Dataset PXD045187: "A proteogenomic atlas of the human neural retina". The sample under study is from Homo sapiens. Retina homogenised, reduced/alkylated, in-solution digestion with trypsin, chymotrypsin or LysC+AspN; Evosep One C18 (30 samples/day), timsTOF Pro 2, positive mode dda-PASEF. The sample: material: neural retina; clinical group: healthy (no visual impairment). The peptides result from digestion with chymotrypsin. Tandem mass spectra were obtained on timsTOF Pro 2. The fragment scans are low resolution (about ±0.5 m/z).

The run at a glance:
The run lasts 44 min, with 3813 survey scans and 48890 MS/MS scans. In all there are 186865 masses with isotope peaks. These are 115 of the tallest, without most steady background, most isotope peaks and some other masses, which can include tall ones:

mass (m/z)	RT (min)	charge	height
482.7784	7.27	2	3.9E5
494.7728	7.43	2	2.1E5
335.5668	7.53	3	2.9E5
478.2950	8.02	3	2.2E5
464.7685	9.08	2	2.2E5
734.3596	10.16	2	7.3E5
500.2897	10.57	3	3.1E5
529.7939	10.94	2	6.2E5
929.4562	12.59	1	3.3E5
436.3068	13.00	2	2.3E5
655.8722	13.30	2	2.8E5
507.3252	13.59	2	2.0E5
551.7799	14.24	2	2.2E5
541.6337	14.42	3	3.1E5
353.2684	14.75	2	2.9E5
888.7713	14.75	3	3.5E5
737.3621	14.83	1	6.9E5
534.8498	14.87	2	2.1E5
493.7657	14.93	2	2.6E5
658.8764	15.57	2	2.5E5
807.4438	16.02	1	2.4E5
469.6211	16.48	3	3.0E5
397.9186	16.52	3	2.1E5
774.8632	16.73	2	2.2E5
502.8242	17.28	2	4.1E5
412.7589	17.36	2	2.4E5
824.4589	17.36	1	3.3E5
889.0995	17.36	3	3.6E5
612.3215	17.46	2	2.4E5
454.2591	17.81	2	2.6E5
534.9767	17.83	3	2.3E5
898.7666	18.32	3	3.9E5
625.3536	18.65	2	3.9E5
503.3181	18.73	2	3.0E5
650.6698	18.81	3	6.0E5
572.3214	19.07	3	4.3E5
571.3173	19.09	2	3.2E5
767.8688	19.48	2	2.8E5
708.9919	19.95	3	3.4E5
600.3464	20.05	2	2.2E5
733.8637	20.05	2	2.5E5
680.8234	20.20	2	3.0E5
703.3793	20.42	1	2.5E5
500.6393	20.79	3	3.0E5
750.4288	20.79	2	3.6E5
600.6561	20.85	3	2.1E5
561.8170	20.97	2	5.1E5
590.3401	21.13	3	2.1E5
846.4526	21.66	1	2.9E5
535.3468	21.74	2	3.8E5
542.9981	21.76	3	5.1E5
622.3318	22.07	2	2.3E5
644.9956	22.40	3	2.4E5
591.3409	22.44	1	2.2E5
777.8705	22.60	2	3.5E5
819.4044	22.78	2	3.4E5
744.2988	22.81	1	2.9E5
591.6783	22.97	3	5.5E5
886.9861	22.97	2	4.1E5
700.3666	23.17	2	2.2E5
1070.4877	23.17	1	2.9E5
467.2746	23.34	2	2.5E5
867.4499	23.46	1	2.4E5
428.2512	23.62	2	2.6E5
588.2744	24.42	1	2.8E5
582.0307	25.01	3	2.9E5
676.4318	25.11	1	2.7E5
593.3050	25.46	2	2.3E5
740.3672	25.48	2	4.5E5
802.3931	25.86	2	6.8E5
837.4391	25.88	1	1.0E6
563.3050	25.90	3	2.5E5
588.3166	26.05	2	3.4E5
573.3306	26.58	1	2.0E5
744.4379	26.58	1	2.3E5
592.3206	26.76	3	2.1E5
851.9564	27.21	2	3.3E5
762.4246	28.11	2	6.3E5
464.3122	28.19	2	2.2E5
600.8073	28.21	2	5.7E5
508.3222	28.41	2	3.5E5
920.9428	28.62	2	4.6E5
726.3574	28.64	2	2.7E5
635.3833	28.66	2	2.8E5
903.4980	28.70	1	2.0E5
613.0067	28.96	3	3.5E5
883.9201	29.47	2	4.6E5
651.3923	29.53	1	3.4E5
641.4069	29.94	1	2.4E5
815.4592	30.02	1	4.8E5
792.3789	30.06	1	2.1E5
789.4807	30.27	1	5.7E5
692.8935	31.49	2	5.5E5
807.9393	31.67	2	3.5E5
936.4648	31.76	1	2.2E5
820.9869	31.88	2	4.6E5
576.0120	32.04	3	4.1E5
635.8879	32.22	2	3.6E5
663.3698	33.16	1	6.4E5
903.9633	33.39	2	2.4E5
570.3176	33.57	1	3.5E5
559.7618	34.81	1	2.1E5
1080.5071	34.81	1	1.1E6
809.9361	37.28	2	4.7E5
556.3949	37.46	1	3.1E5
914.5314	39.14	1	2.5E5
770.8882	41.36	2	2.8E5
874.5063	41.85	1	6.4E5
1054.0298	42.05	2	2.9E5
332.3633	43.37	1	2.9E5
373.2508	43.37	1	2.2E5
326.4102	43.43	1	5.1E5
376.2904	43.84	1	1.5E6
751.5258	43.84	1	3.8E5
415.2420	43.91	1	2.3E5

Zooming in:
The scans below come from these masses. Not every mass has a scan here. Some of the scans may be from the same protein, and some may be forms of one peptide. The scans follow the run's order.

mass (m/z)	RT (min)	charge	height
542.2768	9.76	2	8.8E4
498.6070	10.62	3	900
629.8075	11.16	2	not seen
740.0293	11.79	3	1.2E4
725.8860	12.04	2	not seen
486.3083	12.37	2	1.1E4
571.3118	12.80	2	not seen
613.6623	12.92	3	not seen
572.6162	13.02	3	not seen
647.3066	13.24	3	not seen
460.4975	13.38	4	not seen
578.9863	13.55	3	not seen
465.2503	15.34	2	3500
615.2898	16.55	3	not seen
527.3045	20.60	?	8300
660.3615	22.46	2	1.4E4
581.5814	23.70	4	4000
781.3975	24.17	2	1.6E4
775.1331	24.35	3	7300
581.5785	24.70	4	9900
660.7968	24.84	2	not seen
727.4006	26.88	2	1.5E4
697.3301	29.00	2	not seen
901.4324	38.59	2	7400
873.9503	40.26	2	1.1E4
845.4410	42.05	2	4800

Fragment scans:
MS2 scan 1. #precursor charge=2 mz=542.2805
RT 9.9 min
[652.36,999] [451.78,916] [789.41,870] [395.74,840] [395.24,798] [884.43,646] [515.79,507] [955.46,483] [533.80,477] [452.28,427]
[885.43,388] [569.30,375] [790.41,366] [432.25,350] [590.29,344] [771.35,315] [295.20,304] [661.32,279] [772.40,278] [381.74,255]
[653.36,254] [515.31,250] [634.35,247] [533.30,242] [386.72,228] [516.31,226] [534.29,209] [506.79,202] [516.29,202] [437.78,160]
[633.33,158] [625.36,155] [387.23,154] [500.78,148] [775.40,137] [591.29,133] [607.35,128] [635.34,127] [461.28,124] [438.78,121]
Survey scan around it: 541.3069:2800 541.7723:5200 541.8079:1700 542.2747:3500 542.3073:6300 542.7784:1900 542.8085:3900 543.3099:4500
Interpretation: KALSDHHIY
Confidence in the match: 0.99
Ions assigned:
m/z 652.36: b6
m/z 451.78: b8++
m/z 789.41: b7
m/z 395.24: b7++
m/z 884.43: y7
m/z 955.46: y8
m/z 885.43: y7 isotope
m/z 569.30: y4
m/z 790.41: b7 isotope
m/z 432.25: y3
m/z 771.35: y6
m/z 295.20: y2
m/z 653.36: b6 isotope
m/z 515.31: b5
m/z 634.35: b6-H2O
m/z 533.30: precursor-H2O++

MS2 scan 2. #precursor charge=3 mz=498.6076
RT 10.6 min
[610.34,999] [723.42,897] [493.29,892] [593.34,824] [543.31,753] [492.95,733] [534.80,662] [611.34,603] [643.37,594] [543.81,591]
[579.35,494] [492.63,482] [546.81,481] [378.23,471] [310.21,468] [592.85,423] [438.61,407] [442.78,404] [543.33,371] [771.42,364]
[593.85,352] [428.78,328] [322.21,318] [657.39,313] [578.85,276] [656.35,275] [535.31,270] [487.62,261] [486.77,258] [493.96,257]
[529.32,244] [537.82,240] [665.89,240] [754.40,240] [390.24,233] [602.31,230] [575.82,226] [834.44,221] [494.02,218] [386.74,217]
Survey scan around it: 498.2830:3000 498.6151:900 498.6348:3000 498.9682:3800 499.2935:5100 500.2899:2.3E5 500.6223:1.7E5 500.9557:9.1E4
Interpretation: KRTQEQISNVKY
Confidence in the match: 0.99
Ions assigned:
m/z 610.34: y5
m/z 723.42: y6
m/z 543.31: b9++
m/z 492.95: precursor-H2O+++
m/z 643.37: b5
m/z 310.21: y2
m/z 592.85: b10++
m/z 438.61: b11+++
m/z 442.78: b7++
m/z 771.42: b6
m/z 322.21: b5++
m/z 754.40: b6-NH3
m/z 834.44: y7-NH3

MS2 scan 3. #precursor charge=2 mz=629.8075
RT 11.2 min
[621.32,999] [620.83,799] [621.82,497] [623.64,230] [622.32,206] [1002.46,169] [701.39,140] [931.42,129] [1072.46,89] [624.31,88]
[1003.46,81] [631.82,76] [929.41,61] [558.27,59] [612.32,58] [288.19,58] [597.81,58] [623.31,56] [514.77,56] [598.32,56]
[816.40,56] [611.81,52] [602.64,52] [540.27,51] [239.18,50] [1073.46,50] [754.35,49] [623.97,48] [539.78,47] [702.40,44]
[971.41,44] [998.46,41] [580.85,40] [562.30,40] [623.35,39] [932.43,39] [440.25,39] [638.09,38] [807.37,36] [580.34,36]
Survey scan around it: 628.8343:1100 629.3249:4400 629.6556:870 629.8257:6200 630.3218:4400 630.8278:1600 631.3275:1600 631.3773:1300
Interpretation: QKADDGRPFPQ
Confidence in the match: 0.90
Ions assigned:
m/z 620.83: precursor-H2O++
m/z 1002.46: y9
m/z 701.39: y6
m/z 931.42: y8
m/z 1003.46: y9 isotope
m/z 558.27: b5
m/z 598.32: b6-NH3
m/z 816.40: y7
m/z 540.27: b5-H2O
m/z 239.18: b2-H2O
m/z 754.35: b7-NH3
m/z 702.40: y6 isotope
m/z 998.46: b9-NH3
m/z 932.43: y8 isotope

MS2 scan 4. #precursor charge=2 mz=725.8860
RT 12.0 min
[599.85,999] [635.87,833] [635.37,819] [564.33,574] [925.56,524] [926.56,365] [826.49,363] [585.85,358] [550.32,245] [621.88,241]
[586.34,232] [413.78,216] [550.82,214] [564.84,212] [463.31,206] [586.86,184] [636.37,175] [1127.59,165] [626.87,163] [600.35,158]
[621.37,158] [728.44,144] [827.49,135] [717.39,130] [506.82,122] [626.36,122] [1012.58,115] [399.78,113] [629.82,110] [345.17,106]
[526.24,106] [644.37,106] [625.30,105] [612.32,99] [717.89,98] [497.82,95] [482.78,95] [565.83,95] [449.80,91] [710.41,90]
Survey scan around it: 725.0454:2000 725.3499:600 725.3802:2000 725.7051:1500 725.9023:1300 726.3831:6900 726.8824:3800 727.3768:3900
Interpretation: VRKNTQVVSDAAY
Confidence in the match: 0.99
Ions assigned:
m/z 599.85: b11++
m/z 635.37: b12++
m/z 564.33: b10++
m/z 925.56: b8
m/z 926.56: b8 isotope
m/z 826.49: b7
m/z 1127.59: b10
m/z 827.49: b7 isotope
m/z 1012.58: b9
m/z 526.24: y5
m/z 625.30: y6
m/z 710.41: b6-NH3

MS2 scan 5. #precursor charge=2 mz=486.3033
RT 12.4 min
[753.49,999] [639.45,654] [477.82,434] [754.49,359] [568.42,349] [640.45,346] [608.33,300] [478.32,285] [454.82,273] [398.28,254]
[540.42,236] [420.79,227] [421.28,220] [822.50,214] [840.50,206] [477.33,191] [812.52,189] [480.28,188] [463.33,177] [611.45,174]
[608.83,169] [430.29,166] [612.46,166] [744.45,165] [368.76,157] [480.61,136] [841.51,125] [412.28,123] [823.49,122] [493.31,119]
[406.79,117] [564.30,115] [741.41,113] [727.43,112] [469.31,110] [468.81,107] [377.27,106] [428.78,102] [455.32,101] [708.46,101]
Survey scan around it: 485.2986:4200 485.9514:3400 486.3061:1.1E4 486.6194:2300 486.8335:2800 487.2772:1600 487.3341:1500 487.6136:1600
Interpretation: VKRALANSL
Confidence in the match: 0.95
Ions assigned:
m/z 753.49: b7
m/z 639.45: b6
m/z 754.49: b7 isotope
m/z 568.42: b5
m/z 640.45: b6 isotope
m/z 822.50: b8-H2O
m/z 840.50: b8
m/z 477.33: precursor-H2O++
m/z 744.45: y7
m/z 841.51: b8 isotope
m/z 727.43: y7-NH3
m/z 455.32: b4

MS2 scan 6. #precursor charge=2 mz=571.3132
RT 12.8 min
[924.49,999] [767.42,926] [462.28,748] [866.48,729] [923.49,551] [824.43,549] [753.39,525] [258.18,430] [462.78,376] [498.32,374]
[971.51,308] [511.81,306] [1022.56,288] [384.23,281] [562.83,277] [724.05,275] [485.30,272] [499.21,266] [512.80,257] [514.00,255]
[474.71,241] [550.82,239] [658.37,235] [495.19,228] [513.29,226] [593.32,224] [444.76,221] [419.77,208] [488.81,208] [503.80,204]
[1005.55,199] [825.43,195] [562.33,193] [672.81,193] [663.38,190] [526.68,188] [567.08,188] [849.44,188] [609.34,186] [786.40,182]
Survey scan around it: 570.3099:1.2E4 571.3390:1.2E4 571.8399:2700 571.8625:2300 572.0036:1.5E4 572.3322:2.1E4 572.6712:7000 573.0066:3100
Interpretation: VAGKEPANVGVT
Confidence in the match: 0.99
Ions assigned:
m/z 767.42: b8
m/z 462.28: b10++
m/z 866.48: b9
m/z 923.49: b10
m/z 258.18: y3-H2O
m/z 971.51: y10
m/z 511.81: b11++
m/z 1022.56: b11
m/z 384.23: b8++
m/z 485.30: b5
m/z 1005.55: b11-NH3
m/z 562.33: precursor-H2O++
m/z 849.44: b9-NH3
m/z 786.40: y8

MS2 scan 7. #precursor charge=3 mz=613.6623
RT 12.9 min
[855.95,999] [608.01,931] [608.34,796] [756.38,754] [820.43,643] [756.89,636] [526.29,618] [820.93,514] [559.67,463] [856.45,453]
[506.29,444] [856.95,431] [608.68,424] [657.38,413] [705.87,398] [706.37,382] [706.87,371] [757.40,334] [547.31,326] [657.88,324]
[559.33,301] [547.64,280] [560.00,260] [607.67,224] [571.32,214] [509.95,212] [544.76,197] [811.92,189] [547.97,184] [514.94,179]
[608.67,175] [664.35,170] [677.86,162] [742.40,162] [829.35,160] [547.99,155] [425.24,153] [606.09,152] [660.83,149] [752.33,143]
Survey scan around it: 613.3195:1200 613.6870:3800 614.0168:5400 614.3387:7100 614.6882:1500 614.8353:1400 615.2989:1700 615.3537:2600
Interpretation: KAKTGGAVDRLTDTSRY
Confidence in the match: 0.99
Ions assigned:
m/z 855.95: y16++
m/z 608.01: precursor-H2O+++
m/z 756.38: y14++
m/z 820.43: y15++
m/z 526.29: y4
m/z 506.29: y8++
m/z 657.38: b13++
m/z 705.87: y13++
m/z 742.40: y6
m/z 829.35: b16++
m/z 425.24: y3

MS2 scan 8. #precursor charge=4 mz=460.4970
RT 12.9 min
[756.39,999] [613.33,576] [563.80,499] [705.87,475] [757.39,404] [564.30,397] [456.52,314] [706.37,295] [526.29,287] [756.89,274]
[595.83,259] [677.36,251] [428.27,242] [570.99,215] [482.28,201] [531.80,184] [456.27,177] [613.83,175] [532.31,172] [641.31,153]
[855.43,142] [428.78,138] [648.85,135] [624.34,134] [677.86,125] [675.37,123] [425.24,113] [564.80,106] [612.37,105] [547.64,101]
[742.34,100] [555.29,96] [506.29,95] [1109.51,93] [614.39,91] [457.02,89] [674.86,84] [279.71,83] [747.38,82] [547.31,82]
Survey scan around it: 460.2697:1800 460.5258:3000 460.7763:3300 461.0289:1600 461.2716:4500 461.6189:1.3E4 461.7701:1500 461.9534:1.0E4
The same neutral mass as scan 7, in a different charge state and at about the same time. Recurring here: scan 7's y3, y4, y6, y8++, y13++ and y14++.
Interpretation: KAKTGGAVDRLTDTSRY
Confidence in the match: 0.99
Ions assigned:
m/z 756.39: y14++
m/z 613.33: y10++
m/z 563.80: y9++
m/z 705.87: y13++
m/z 526.29: y4
m/z 677.36: y12++
m/z 428.27: y7++
m/z 456.27: precursor-H2O++++
m/z 641.31: y5
m/z 855.43: y7
m/z 624.34: y5-NH3
m/z 425.24: y3
m/z 742.34: y6
m/z 506.29: y8++

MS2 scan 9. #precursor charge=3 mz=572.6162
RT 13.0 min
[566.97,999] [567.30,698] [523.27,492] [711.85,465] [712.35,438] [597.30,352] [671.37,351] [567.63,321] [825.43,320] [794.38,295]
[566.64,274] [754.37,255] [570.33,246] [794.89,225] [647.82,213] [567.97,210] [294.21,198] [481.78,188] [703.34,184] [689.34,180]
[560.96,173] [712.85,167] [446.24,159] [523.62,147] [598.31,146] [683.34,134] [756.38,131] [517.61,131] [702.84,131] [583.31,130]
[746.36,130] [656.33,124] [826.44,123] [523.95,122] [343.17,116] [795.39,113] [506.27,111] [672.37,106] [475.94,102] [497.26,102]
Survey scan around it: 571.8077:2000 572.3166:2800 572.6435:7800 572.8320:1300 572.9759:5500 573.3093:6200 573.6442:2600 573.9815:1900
Interpretation: KPNMVTPGHAC[Carbamidomethyl]TQKF
Confidence in the match: 0.99
Ions assigned:
m/z 566.97: precursor-H2O+++
m/z 523.27: y4
m/z 711.85: b13++
m/z 597.30: b11++
m/z 671.37: b6
m/z 825.43: b8
m/z 794.38: y14++
m/z 754.37: y6
m/z 570.33: b5
m/z 647.82: b12++
m/z 294.21: y2
m/z 481.78: b9++
m/z 446.24: y7++
m/z 683.34: y5
m/z 517.61: b10++ or b14+++
m/z 702.84: b13-H2O++
m/z 826.44: b8 isotope
m/z 506.27: y4-NH3
m/z 672.37: b6 isotope

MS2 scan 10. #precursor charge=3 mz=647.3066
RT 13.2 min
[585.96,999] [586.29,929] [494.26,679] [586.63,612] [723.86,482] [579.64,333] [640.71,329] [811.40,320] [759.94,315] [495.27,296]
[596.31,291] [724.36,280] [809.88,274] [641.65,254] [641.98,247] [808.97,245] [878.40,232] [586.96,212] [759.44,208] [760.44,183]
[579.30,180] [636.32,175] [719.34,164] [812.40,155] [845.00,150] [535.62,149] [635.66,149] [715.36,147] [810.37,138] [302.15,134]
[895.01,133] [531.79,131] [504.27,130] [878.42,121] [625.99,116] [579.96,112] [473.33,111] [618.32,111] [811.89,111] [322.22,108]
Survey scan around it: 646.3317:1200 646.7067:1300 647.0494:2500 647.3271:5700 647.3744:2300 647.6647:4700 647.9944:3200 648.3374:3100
Interpretation: AIHGDPKASGQEMNGKNW
Confidence in the match: 0.90
Ions assigned:
m/z 585.96: y16+++
m/z 494.26: b5
m/z 723.86: y13++
m/z 579.64: b17+++
m/z 811.40: b16++
m/z 495.27: b5 isotope
m/z 596.31: b12++
m/z 809.88: y15++
m/z 878.40: y7
m/z 719.34: b7
m/z 302.15: y2-NH3
m/z 531.79: b11++
m/z 504.27: y4
m/z 618.32: y5
m/z 322.22: b3

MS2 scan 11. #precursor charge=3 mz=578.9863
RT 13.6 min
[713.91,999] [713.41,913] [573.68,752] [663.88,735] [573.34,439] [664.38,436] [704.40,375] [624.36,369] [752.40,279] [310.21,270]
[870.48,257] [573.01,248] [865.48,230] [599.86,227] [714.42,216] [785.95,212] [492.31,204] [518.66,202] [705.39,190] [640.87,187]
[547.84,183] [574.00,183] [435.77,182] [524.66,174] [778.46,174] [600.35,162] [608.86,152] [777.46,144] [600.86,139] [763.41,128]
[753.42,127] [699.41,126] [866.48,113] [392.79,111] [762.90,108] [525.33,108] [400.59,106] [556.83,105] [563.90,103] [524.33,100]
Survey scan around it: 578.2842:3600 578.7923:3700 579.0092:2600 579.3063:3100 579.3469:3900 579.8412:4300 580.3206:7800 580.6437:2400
Interpretation: RLKQQSELQSQVKY
Confidence in the match: 0.99
Ions assigned:
m/z 713.41: b12++
m/z 663.88: b11++
m/z 573.34: precursor-H2O+++
m/z 704.40: b12-H2O++
m/z 624.36: y5
m/z 752.40: y6
m/z 310.21: y2
m/z 870.48: b7
m/z 865.48: y7
m/z 599.86: b10++
m/z 492.31: b8++
m/z 435.77: b7++
m/z 777.46: b13++
m/z 753.42: y6 isotope
m/z 866.48: y7 isotope

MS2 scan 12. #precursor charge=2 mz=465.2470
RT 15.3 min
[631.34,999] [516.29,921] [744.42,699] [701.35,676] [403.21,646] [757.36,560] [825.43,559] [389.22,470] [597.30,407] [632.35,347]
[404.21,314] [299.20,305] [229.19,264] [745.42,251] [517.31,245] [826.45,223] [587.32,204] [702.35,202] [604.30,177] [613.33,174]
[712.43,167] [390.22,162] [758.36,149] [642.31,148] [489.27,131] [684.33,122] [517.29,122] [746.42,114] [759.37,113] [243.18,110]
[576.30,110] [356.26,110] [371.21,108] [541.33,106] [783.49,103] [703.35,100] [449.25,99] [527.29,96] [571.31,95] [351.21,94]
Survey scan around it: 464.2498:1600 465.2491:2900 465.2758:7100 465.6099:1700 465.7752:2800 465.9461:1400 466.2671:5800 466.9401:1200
Interpretation: NAINKC[Carbamidomethyl]PL
Confidence in the match: 0.99
Ions assigned:
m/z 631.34: y5
m/z 744.42: y6
m/z 701.35: b6
m/z 389.22: y3
m/z 632.35: y5 isotope
m/z 299.20: b3
m/z 229.19: y2
m/z 745.42: y6 isotope
m/z 517.31: y4
m/z 702.35: b6 isotope
m/z 390.22: y3 isotope
m/z 684.33: b6-NH3
m/z 371.21: y3-H2O
m/z 541.33: b5
m/z 351.21: b6++

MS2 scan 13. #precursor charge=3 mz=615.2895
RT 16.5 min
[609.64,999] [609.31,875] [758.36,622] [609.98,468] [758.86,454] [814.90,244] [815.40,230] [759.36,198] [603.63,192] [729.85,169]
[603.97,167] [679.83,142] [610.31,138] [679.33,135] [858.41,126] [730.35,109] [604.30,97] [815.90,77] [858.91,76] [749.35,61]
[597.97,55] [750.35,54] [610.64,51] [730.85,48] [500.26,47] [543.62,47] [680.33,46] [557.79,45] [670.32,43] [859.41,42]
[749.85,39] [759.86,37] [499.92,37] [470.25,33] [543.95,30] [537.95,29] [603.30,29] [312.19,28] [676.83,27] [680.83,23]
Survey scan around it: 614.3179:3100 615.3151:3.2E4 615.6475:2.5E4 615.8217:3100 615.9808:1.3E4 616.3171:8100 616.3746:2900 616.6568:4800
Interpretation: QSIGTENTEENRRFY
Confidence in the match: 0.99
Ions assigned:
m/z 609.64: precursor-H2O+++
m/z 758.36: y12++ or b13++
m/z 814.90: y13++
m/z 729.85: y11++
m/z 679.33: y10++
m/z 858.41: y14++
m/z 730.35: b7
m/z 557.79: y8++
m/z 470.25: b5-NH3

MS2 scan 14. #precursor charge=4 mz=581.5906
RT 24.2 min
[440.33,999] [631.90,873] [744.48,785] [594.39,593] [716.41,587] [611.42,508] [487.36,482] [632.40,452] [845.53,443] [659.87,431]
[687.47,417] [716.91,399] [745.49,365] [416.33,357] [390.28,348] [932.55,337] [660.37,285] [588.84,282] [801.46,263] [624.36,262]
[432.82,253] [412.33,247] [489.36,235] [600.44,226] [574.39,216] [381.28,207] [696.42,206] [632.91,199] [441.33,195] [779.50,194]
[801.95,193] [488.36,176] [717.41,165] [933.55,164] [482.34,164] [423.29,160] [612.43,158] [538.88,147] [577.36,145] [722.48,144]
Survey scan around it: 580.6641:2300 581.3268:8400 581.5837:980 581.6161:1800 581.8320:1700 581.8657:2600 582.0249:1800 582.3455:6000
Interpretation: RIVAPGKGILAADESTGSIAKRL
Confidence in the match: 0.99
Ions assigned:
m/z 440.33: b4
m/z 631.90: b13++
m/z 744.48: y7
m/z 594.39: b6
m/z 716.41: y14++
m/z 487.36: y4
m/z 845.53: y8
m/z 659.87: y13++
m/z 687.47: y6
m/z 745.49: y7 isotope
m/z 416.33: y3
m/z 390.28: b8++
m/z 932.55: y9
m/z 588.84: y11++
m/z 801.46: y16++
m/z 624.36: y12++
m/z 412.33: a4
m/z 600.44: y5
m/z 574.39: b12++
m/z 696.42: b14++
m/z 441.33: b4 isotope
m/z 779.50: b8
m/z 488.36: y4 isotope
m/z 933.55: y9 isotope
m/z 423.29: b4-NH3 or y8++
m/z 538.88: b11++
m/z 722.48: b7

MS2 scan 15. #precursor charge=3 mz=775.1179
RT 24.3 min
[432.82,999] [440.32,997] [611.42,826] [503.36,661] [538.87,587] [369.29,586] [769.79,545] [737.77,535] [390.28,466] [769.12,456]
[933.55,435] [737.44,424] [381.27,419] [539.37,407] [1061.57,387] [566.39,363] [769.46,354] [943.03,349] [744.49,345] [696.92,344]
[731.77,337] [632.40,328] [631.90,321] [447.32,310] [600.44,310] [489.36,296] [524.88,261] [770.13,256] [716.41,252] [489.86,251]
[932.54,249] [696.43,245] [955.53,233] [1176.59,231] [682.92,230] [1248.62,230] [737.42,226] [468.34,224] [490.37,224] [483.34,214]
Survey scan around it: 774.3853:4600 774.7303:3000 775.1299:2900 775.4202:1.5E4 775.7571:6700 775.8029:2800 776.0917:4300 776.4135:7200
The same neutral mass as scan 14, in a different charge state and at about the same time. Shared peaks include scan 14's b8++, b11++, b13++, b14++, y5, y7, y9 and y14++.
Interpretation: RIVAPGKGILAADESTGSIAKRL
Confidence in the match: 0.99
Ions assigned:
m/z 440.32: b4
m/z 503.36: b10++
m/z 538.87: b11++
m/z 369.29: b3
m/z 390.28: b8++
m/z 769.12: precursor-H2O+++
m/z 1061.57: y10
m/z 943.03: y19++
m/z 744.49: y7
m/z 731.77: b22+++
m/z 631.90: b13++
m/z 600.44: y5
m/z 716.41: y14++
m/z 932.54: y9
m/z 696.43: b14++
m/z 1176.59: y11

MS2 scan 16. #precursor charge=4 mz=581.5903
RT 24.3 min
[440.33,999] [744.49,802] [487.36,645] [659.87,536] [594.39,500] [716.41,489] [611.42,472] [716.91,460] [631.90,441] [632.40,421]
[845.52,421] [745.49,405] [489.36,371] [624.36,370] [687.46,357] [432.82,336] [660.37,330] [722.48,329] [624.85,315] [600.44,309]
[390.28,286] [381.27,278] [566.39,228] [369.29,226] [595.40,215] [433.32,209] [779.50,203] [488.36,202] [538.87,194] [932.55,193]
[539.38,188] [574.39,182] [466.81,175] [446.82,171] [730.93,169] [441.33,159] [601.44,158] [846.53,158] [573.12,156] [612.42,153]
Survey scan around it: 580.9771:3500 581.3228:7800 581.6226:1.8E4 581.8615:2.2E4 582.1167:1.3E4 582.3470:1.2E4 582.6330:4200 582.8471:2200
The same neutral mass as scan 15, at another charge and at about the same time. Recurring here: scan 15's b4, b8++, b11++, b13++, y5, y7, y9 and y14++.
Interpretation: RIVAPGKGILAADESTGSIAKRL
Confidence in the match: 0.99
Ions assigned:
m/z 440.33: b4
m/z 744.49: y7
m/z 487.36: y4
m/z 659.87: y13++
m/z 594.39: b6
m/z 716.41: y14++
m/z 631.90: b13++
m/z 845.52: y8
m/z 745.49: y7 isotope
m/z 624.36: y12++
m/z 687.46: y6
m/z 722.48: b7
m/z 600.44: y5
m/z 390.28: b8++
m/z 369.29: b3
m/z 595.40: b6 isotope
m/z 779.50: b8
m/z 488.36: y4 isotope
m/z 538.87: b11++
m/z 932.55: y9
m/z 574.39: b12++
m/z 466.81: y9++
m/z 446.82: b9++
m/z 730.93: b15-H2O++
m/z 441.33: b4 isotope
m/z 601.44: y5 isotope
m/z 846.53: y8 isotope

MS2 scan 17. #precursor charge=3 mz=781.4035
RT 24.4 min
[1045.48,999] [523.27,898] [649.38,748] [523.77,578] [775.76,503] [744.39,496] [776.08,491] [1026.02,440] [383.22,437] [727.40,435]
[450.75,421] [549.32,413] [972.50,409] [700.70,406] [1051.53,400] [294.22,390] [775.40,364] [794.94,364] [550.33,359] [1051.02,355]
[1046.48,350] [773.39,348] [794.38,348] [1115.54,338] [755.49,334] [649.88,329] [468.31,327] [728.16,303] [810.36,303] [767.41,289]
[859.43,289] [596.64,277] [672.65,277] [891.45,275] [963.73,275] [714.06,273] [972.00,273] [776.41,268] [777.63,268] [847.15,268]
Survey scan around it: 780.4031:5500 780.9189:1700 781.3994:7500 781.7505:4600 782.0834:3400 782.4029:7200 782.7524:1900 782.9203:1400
Against scan 9, the neutral mass is about 626.36 Da heavier. The peaks in common include that scan's y2, y4 and y14++.
Interpretation: LEGTLLKPNMVTPGHAC[Carbamidomethyl]TQKF
Confidence in the match: 0.99
Ions assigned:
m/z 1045.48: y9
m/z 523.27: y4
m/z 649.38: b12++
m/z 775.76: precursor-H2O+++
m/z 383.22: b4-H2O or y10+++
m/z 549.32: b10++
m/z 294.22: y2
m/z 1051.02: y19++
m/z 1046.48: y9 isotope
m/z 794.38: y14++
m/z 1115.54: y20++
m/z 755.49: b7
m/z 891.45: y7
m/z 972.00: y17++

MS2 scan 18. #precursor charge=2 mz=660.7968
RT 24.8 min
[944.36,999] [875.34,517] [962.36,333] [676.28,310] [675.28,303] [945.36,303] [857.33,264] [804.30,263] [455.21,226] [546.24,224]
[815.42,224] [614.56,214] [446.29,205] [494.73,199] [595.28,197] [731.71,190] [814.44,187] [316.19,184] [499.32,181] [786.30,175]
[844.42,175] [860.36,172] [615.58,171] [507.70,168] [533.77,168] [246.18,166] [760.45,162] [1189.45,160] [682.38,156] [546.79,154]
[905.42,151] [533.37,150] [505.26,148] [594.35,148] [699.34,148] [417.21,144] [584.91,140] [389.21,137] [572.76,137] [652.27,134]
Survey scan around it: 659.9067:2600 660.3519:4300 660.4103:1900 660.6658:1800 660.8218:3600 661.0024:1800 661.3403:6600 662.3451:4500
Interpretation: SGGQSEEEASINL
Confidence in the match: 0.99
Ions assigned:
m/z 944.36: b10-H2O
m/z 875.34: b9
m/z 962.36: b10
m/z 675.28: b7
m/z 945.36: b10-H2O isotope
m/z 857.33: b9-H2O
m/z 804.30: b8
m/z 546.24: b6
m/z 446.29: y4
m/z 499.32: y5-H2O
m/z 786.30: b8-H2O
m/z 246.18: y2
m/z 1189.45: b12
m/z 417.21: b5
m/z 389.21: a5

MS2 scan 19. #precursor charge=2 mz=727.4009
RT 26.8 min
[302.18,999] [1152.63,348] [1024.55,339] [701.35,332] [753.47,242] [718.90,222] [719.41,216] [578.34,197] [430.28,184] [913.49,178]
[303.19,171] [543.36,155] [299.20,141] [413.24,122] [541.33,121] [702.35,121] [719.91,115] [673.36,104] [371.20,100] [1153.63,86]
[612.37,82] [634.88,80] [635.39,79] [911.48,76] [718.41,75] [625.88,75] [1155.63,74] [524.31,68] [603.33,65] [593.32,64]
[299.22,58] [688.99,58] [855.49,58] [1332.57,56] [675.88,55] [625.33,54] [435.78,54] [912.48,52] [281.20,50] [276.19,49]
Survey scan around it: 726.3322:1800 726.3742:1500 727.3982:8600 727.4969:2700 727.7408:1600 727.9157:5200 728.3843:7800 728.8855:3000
Relative to scan 12, the neutral mass is about 524.31 Da heavier. The peaks in common include that scan's b3, b5 and b6. Shifted by that mass: scan 12's y2 to 753.47 (y6 here), y3 to 913.49 (y7 here), y5 to 1155.63 (y9 here).
Interpretation: NAINKC[Carbamidomethyl]PLLKPW
Confidence in the match: 0.99
Ions assigned:
m/z 302.18: y2
m/z 1152.63: b10
m/z 1024.55: b9
m/z 701.35: b6
m/z 753.47: y6
m/z 578.34: y9++
m/z 430.28: y3
m/z 913.49: y7
m/z 543.36: y4
m/z 299.20: b3
m/z 413.24: b4
m/z 541.33: b5
m/z 702.35: b6 isotope
m/z 673.36: a6
m/z 1153.63: b10 isotope
m/z 634.88: y10++
m/z 911.48: b8
m/z 718.41: precursor-H2O++
m/z 1155.63: y9
m/z 524.31: b5-NH3
m/z 625.33: b11++
m/z 912.48: b8 isotope
m/z 281.20: b3-H2O

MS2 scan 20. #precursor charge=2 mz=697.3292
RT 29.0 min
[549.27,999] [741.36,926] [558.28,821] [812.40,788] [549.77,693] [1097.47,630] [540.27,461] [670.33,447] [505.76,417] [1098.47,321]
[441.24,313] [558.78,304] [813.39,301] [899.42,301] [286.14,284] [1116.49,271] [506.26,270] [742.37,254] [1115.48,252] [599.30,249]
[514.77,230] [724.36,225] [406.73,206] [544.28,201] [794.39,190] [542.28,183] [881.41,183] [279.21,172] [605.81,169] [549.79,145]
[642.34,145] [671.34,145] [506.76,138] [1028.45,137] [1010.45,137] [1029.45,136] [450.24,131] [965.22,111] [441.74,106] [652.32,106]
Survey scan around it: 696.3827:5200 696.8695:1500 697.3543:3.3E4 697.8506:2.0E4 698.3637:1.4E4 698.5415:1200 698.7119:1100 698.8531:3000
Interpretation: TPSGQAGAAASESLF
Confidence in the match: 0.99
Ions assigned:
m/z 741.36: b9
m/z 812.40: b10
m/z 1097.47: b13-H2O
m/z 670.33: b8
m/z 1098.47: b13-H2O isotope
m/z 813.39: b10 isotope
m/z 899.42: b11
m/z 286.14: b3
m/z 742.37: b9 isotope
m/z 1115.48: b13
m/z 599.30: b7
m/z 724.36: y7
m/z 794.39: b10-H2O
m/z 542.28: b6
m/z 881.41: b11-H2O
m/z 279.21: y2
m/z 642.34: a8
m/z 671.34: b8 isotope
m/z 1028.45: b12
m/z 1010.45: b12-H2O
m/z 652.32: b8-H2O

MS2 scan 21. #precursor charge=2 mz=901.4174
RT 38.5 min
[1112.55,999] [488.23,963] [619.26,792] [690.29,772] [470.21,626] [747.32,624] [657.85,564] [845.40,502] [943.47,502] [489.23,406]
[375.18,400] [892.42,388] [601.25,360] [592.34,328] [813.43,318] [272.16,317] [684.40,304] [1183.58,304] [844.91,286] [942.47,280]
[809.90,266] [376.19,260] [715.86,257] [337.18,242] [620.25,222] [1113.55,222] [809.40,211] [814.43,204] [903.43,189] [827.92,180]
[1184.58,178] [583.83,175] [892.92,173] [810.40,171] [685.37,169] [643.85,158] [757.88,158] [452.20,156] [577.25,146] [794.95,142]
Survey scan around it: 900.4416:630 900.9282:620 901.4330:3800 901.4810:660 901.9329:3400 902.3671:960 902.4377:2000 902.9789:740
Interpretation: [Acetyl]-AASTDMAGLEESFRKF
Confidence in the match: 0.90
Ions assigned:
m/z 1112.55: y9
m/z 488.23: b5
m/z 619.26: b6
m/z 690.29: b7
m/z 470.21: b5-H2O
m/z 747.32: b8
m/z 657.85: y11++
m/z 845.40: y15++
m/z 489.23: b5 isotope
m/z 892.42: precursor-H2O++
m/z 601.25: b6-H2O
m/z 592.34: y10++
m/z 813.43: y6
m/z 272.16: b3
m/z 684.40: y5
m/z 1183.58: y10
m/z 942.47: y7
m/z 620.25: b6 isotope
m/z 1113.55: y9 isotope
m/z 809.40: y14++
m/z 814.43: y6 isotope
m/z 1184.58: y10 isotope
m/z 685.37: y5 isotope

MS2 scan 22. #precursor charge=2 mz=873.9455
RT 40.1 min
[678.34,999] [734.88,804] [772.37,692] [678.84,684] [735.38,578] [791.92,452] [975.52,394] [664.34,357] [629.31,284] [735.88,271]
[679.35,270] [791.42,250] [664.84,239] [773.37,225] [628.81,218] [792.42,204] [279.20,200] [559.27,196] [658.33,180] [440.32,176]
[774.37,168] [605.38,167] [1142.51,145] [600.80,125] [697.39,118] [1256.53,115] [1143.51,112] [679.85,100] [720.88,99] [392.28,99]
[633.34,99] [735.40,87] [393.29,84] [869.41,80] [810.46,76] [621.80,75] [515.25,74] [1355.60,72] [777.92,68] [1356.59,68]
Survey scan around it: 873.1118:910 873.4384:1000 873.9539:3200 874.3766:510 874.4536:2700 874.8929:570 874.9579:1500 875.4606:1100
Interpretation: TADDRVNPC[Carbamidomethyl]IGGVILF
Confidence in the match: 0.99
Ions assigned:
m/z 678.34: b13++
m/z 734.88: b14++
m/z 772.37: b7
m/z 975.52: y9
m/z 791.42: b15++
m/z 773.37: b7 isotope
m/z 628.81: b12++
m/z 279.20: y2
m/z 559.27: b5
m/z 658.33: b6
m/z 605.38: y6
m/z 1142.51: b10
m/z 1256.53: b12
m/z 1143.51: b10 isotope
m/z 392.28: y3
m/z 869.41: b8
m/z 515.25: b9++
m/z 1355.60: b13
m/z 1356.59: b13 isotope

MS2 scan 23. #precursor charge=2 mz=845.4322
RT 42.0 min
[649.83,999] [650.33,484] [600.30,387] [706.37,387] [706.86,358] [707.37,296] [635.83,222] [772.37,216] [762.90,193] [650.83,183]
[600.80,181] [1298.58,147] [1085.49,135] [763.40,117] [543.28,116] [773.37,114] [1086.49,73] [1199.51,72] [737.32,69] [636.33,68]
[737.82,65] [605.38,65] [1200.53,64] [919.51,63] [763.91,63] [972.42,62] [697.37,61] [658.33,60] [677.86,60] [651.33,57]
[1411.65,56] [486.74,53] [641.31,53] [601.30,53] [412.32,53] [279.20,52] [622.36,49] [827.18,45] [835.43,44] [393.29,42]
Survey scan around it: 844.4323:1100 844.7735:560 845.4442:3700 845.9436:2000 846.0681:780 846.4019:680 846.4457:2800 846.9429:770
Against scan 22, this peptide measures about 57.03 Da lighter. Recurring here: scan 22's b6, b7, y2 and y6. Moved by the same mass, divided by the ion's charge: scan 22's b9++ to 486.74, b10 to 1085.49, b12 to 1199.51, b12++ to 600.30, b13 to 1298.58.
Interpretation: TADDRVNPCIGGVILF
Confidence in the match: 0.99
Ions assigned:
m/z 649.83: b13++
m/z 600.30: b12++
m/z 706.37: b14++
m/z 772.37: b7
m/z 762.90: b15++
m/z 1298.58: b13
m/z 1085.49: b10
m/z 543.28: b10++
m/z 773.37: b7 isotope
m/z 1086.49: b10 isotope
m/z 1199.51: b12
m/z 605.38: y6
m/z 1200.53: b12 isotope
m/z 972.42: b9
m/z 658.33: b6
m/z 1411.65: b14
m/z 486.74: b9++
m/z 641.31: b6-NH3
m/z 279.20: y2

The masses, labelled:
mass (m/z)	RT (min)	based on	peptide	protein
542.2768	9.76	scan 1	KALSDHHIY	ALDOA
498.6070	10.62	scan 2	KRTQEQISNVKY	NEBL
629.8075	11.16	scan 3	QKADDGRPFPQ	ALDOA
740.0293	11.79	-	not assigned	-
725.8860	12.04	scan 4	VRKNTQVVSDAAY	NEBL (or a close relative)
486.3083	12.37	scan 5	VKRALANSL	ALDOA
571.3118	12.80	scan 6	VAGKEPANVGVT	TPPP3
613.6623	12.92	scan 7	KAKTGGAVDRLTDTSRY	TPPP3
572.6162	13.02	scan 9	KPNMVTPGHAC[Carbamidomethyl]TQKF	ALDOA
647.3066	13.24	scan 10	AIHGDPKASGQEMNGKNW	TPPP3
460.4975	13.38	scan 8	KAKTGGAVDRLTDTSRY	TPPP3
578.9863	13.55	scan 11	RLKQQSELQSQVKY	NEBL
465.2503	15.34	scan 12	NAINKC[Carbamidomethyl]PL	ALDOA
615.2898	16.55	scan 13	QSIGTENTEENRRFY	ALDOA
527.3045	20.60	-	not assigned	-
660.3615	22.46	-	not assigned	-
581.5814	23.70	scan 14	RIVAPGKGILAADESTGSIAKRL	ALDOA
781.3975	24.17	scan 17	LEGTLLKPNMVTPGHAC[Carbamidomethyl]TQKF	ALDOA
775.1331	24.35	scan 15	RIVAPGKGILAADESTGSIAKRL	ALDOA
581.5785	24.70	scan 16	RIVAPGKGILAADESTGSIAKRL	ALDOA
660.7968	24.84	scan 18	SGGQSEEEASINL	ALDOA
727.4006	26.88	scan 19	NAINKC[Carbamidomethyl]PLLKPW	ALDOA
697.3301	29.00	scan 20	TPSGQAGAAASESLF	ALDOA
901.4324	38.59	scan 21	[Acetyl]-AASTDMAGLEESFRKF	TPPP3
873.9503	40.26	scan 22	TADDRVNPC[Carbamidomethyl]IGGVILF	ALDOA
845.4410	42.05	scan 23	TADDRVNPCIGGVILF	ALDOA

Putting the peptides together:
- Scans 1, 3, 5, 9, 12, 13, 14, 15, 16, 17, 18, 19, 20, 22 and 23: 12 peptides of Fructose-bisphosphate aldolase A (ALDOA, P04075). These scans cover residues 22-59, 65-80, 86-96, 215-244, 272-296, 329-337 and 344-358 of its 364 residues.
- Scans 2, 4 and 11: 3 peptides of Isoform 2 of Nebulette (NEBL, O76041-2). These scans cover residues 73-86, 111-122 and 146-158 of its 270 residues. 1 of the peptides could also come from a close relative.
- Scans 6, 7, 8, 10 and 21: 4 peptides of Tubulin polymerization-promoting protein family member 3 (TPPP3, Q9BW30). These scans cover residues 2-35 and 103-131 of its 176 residues.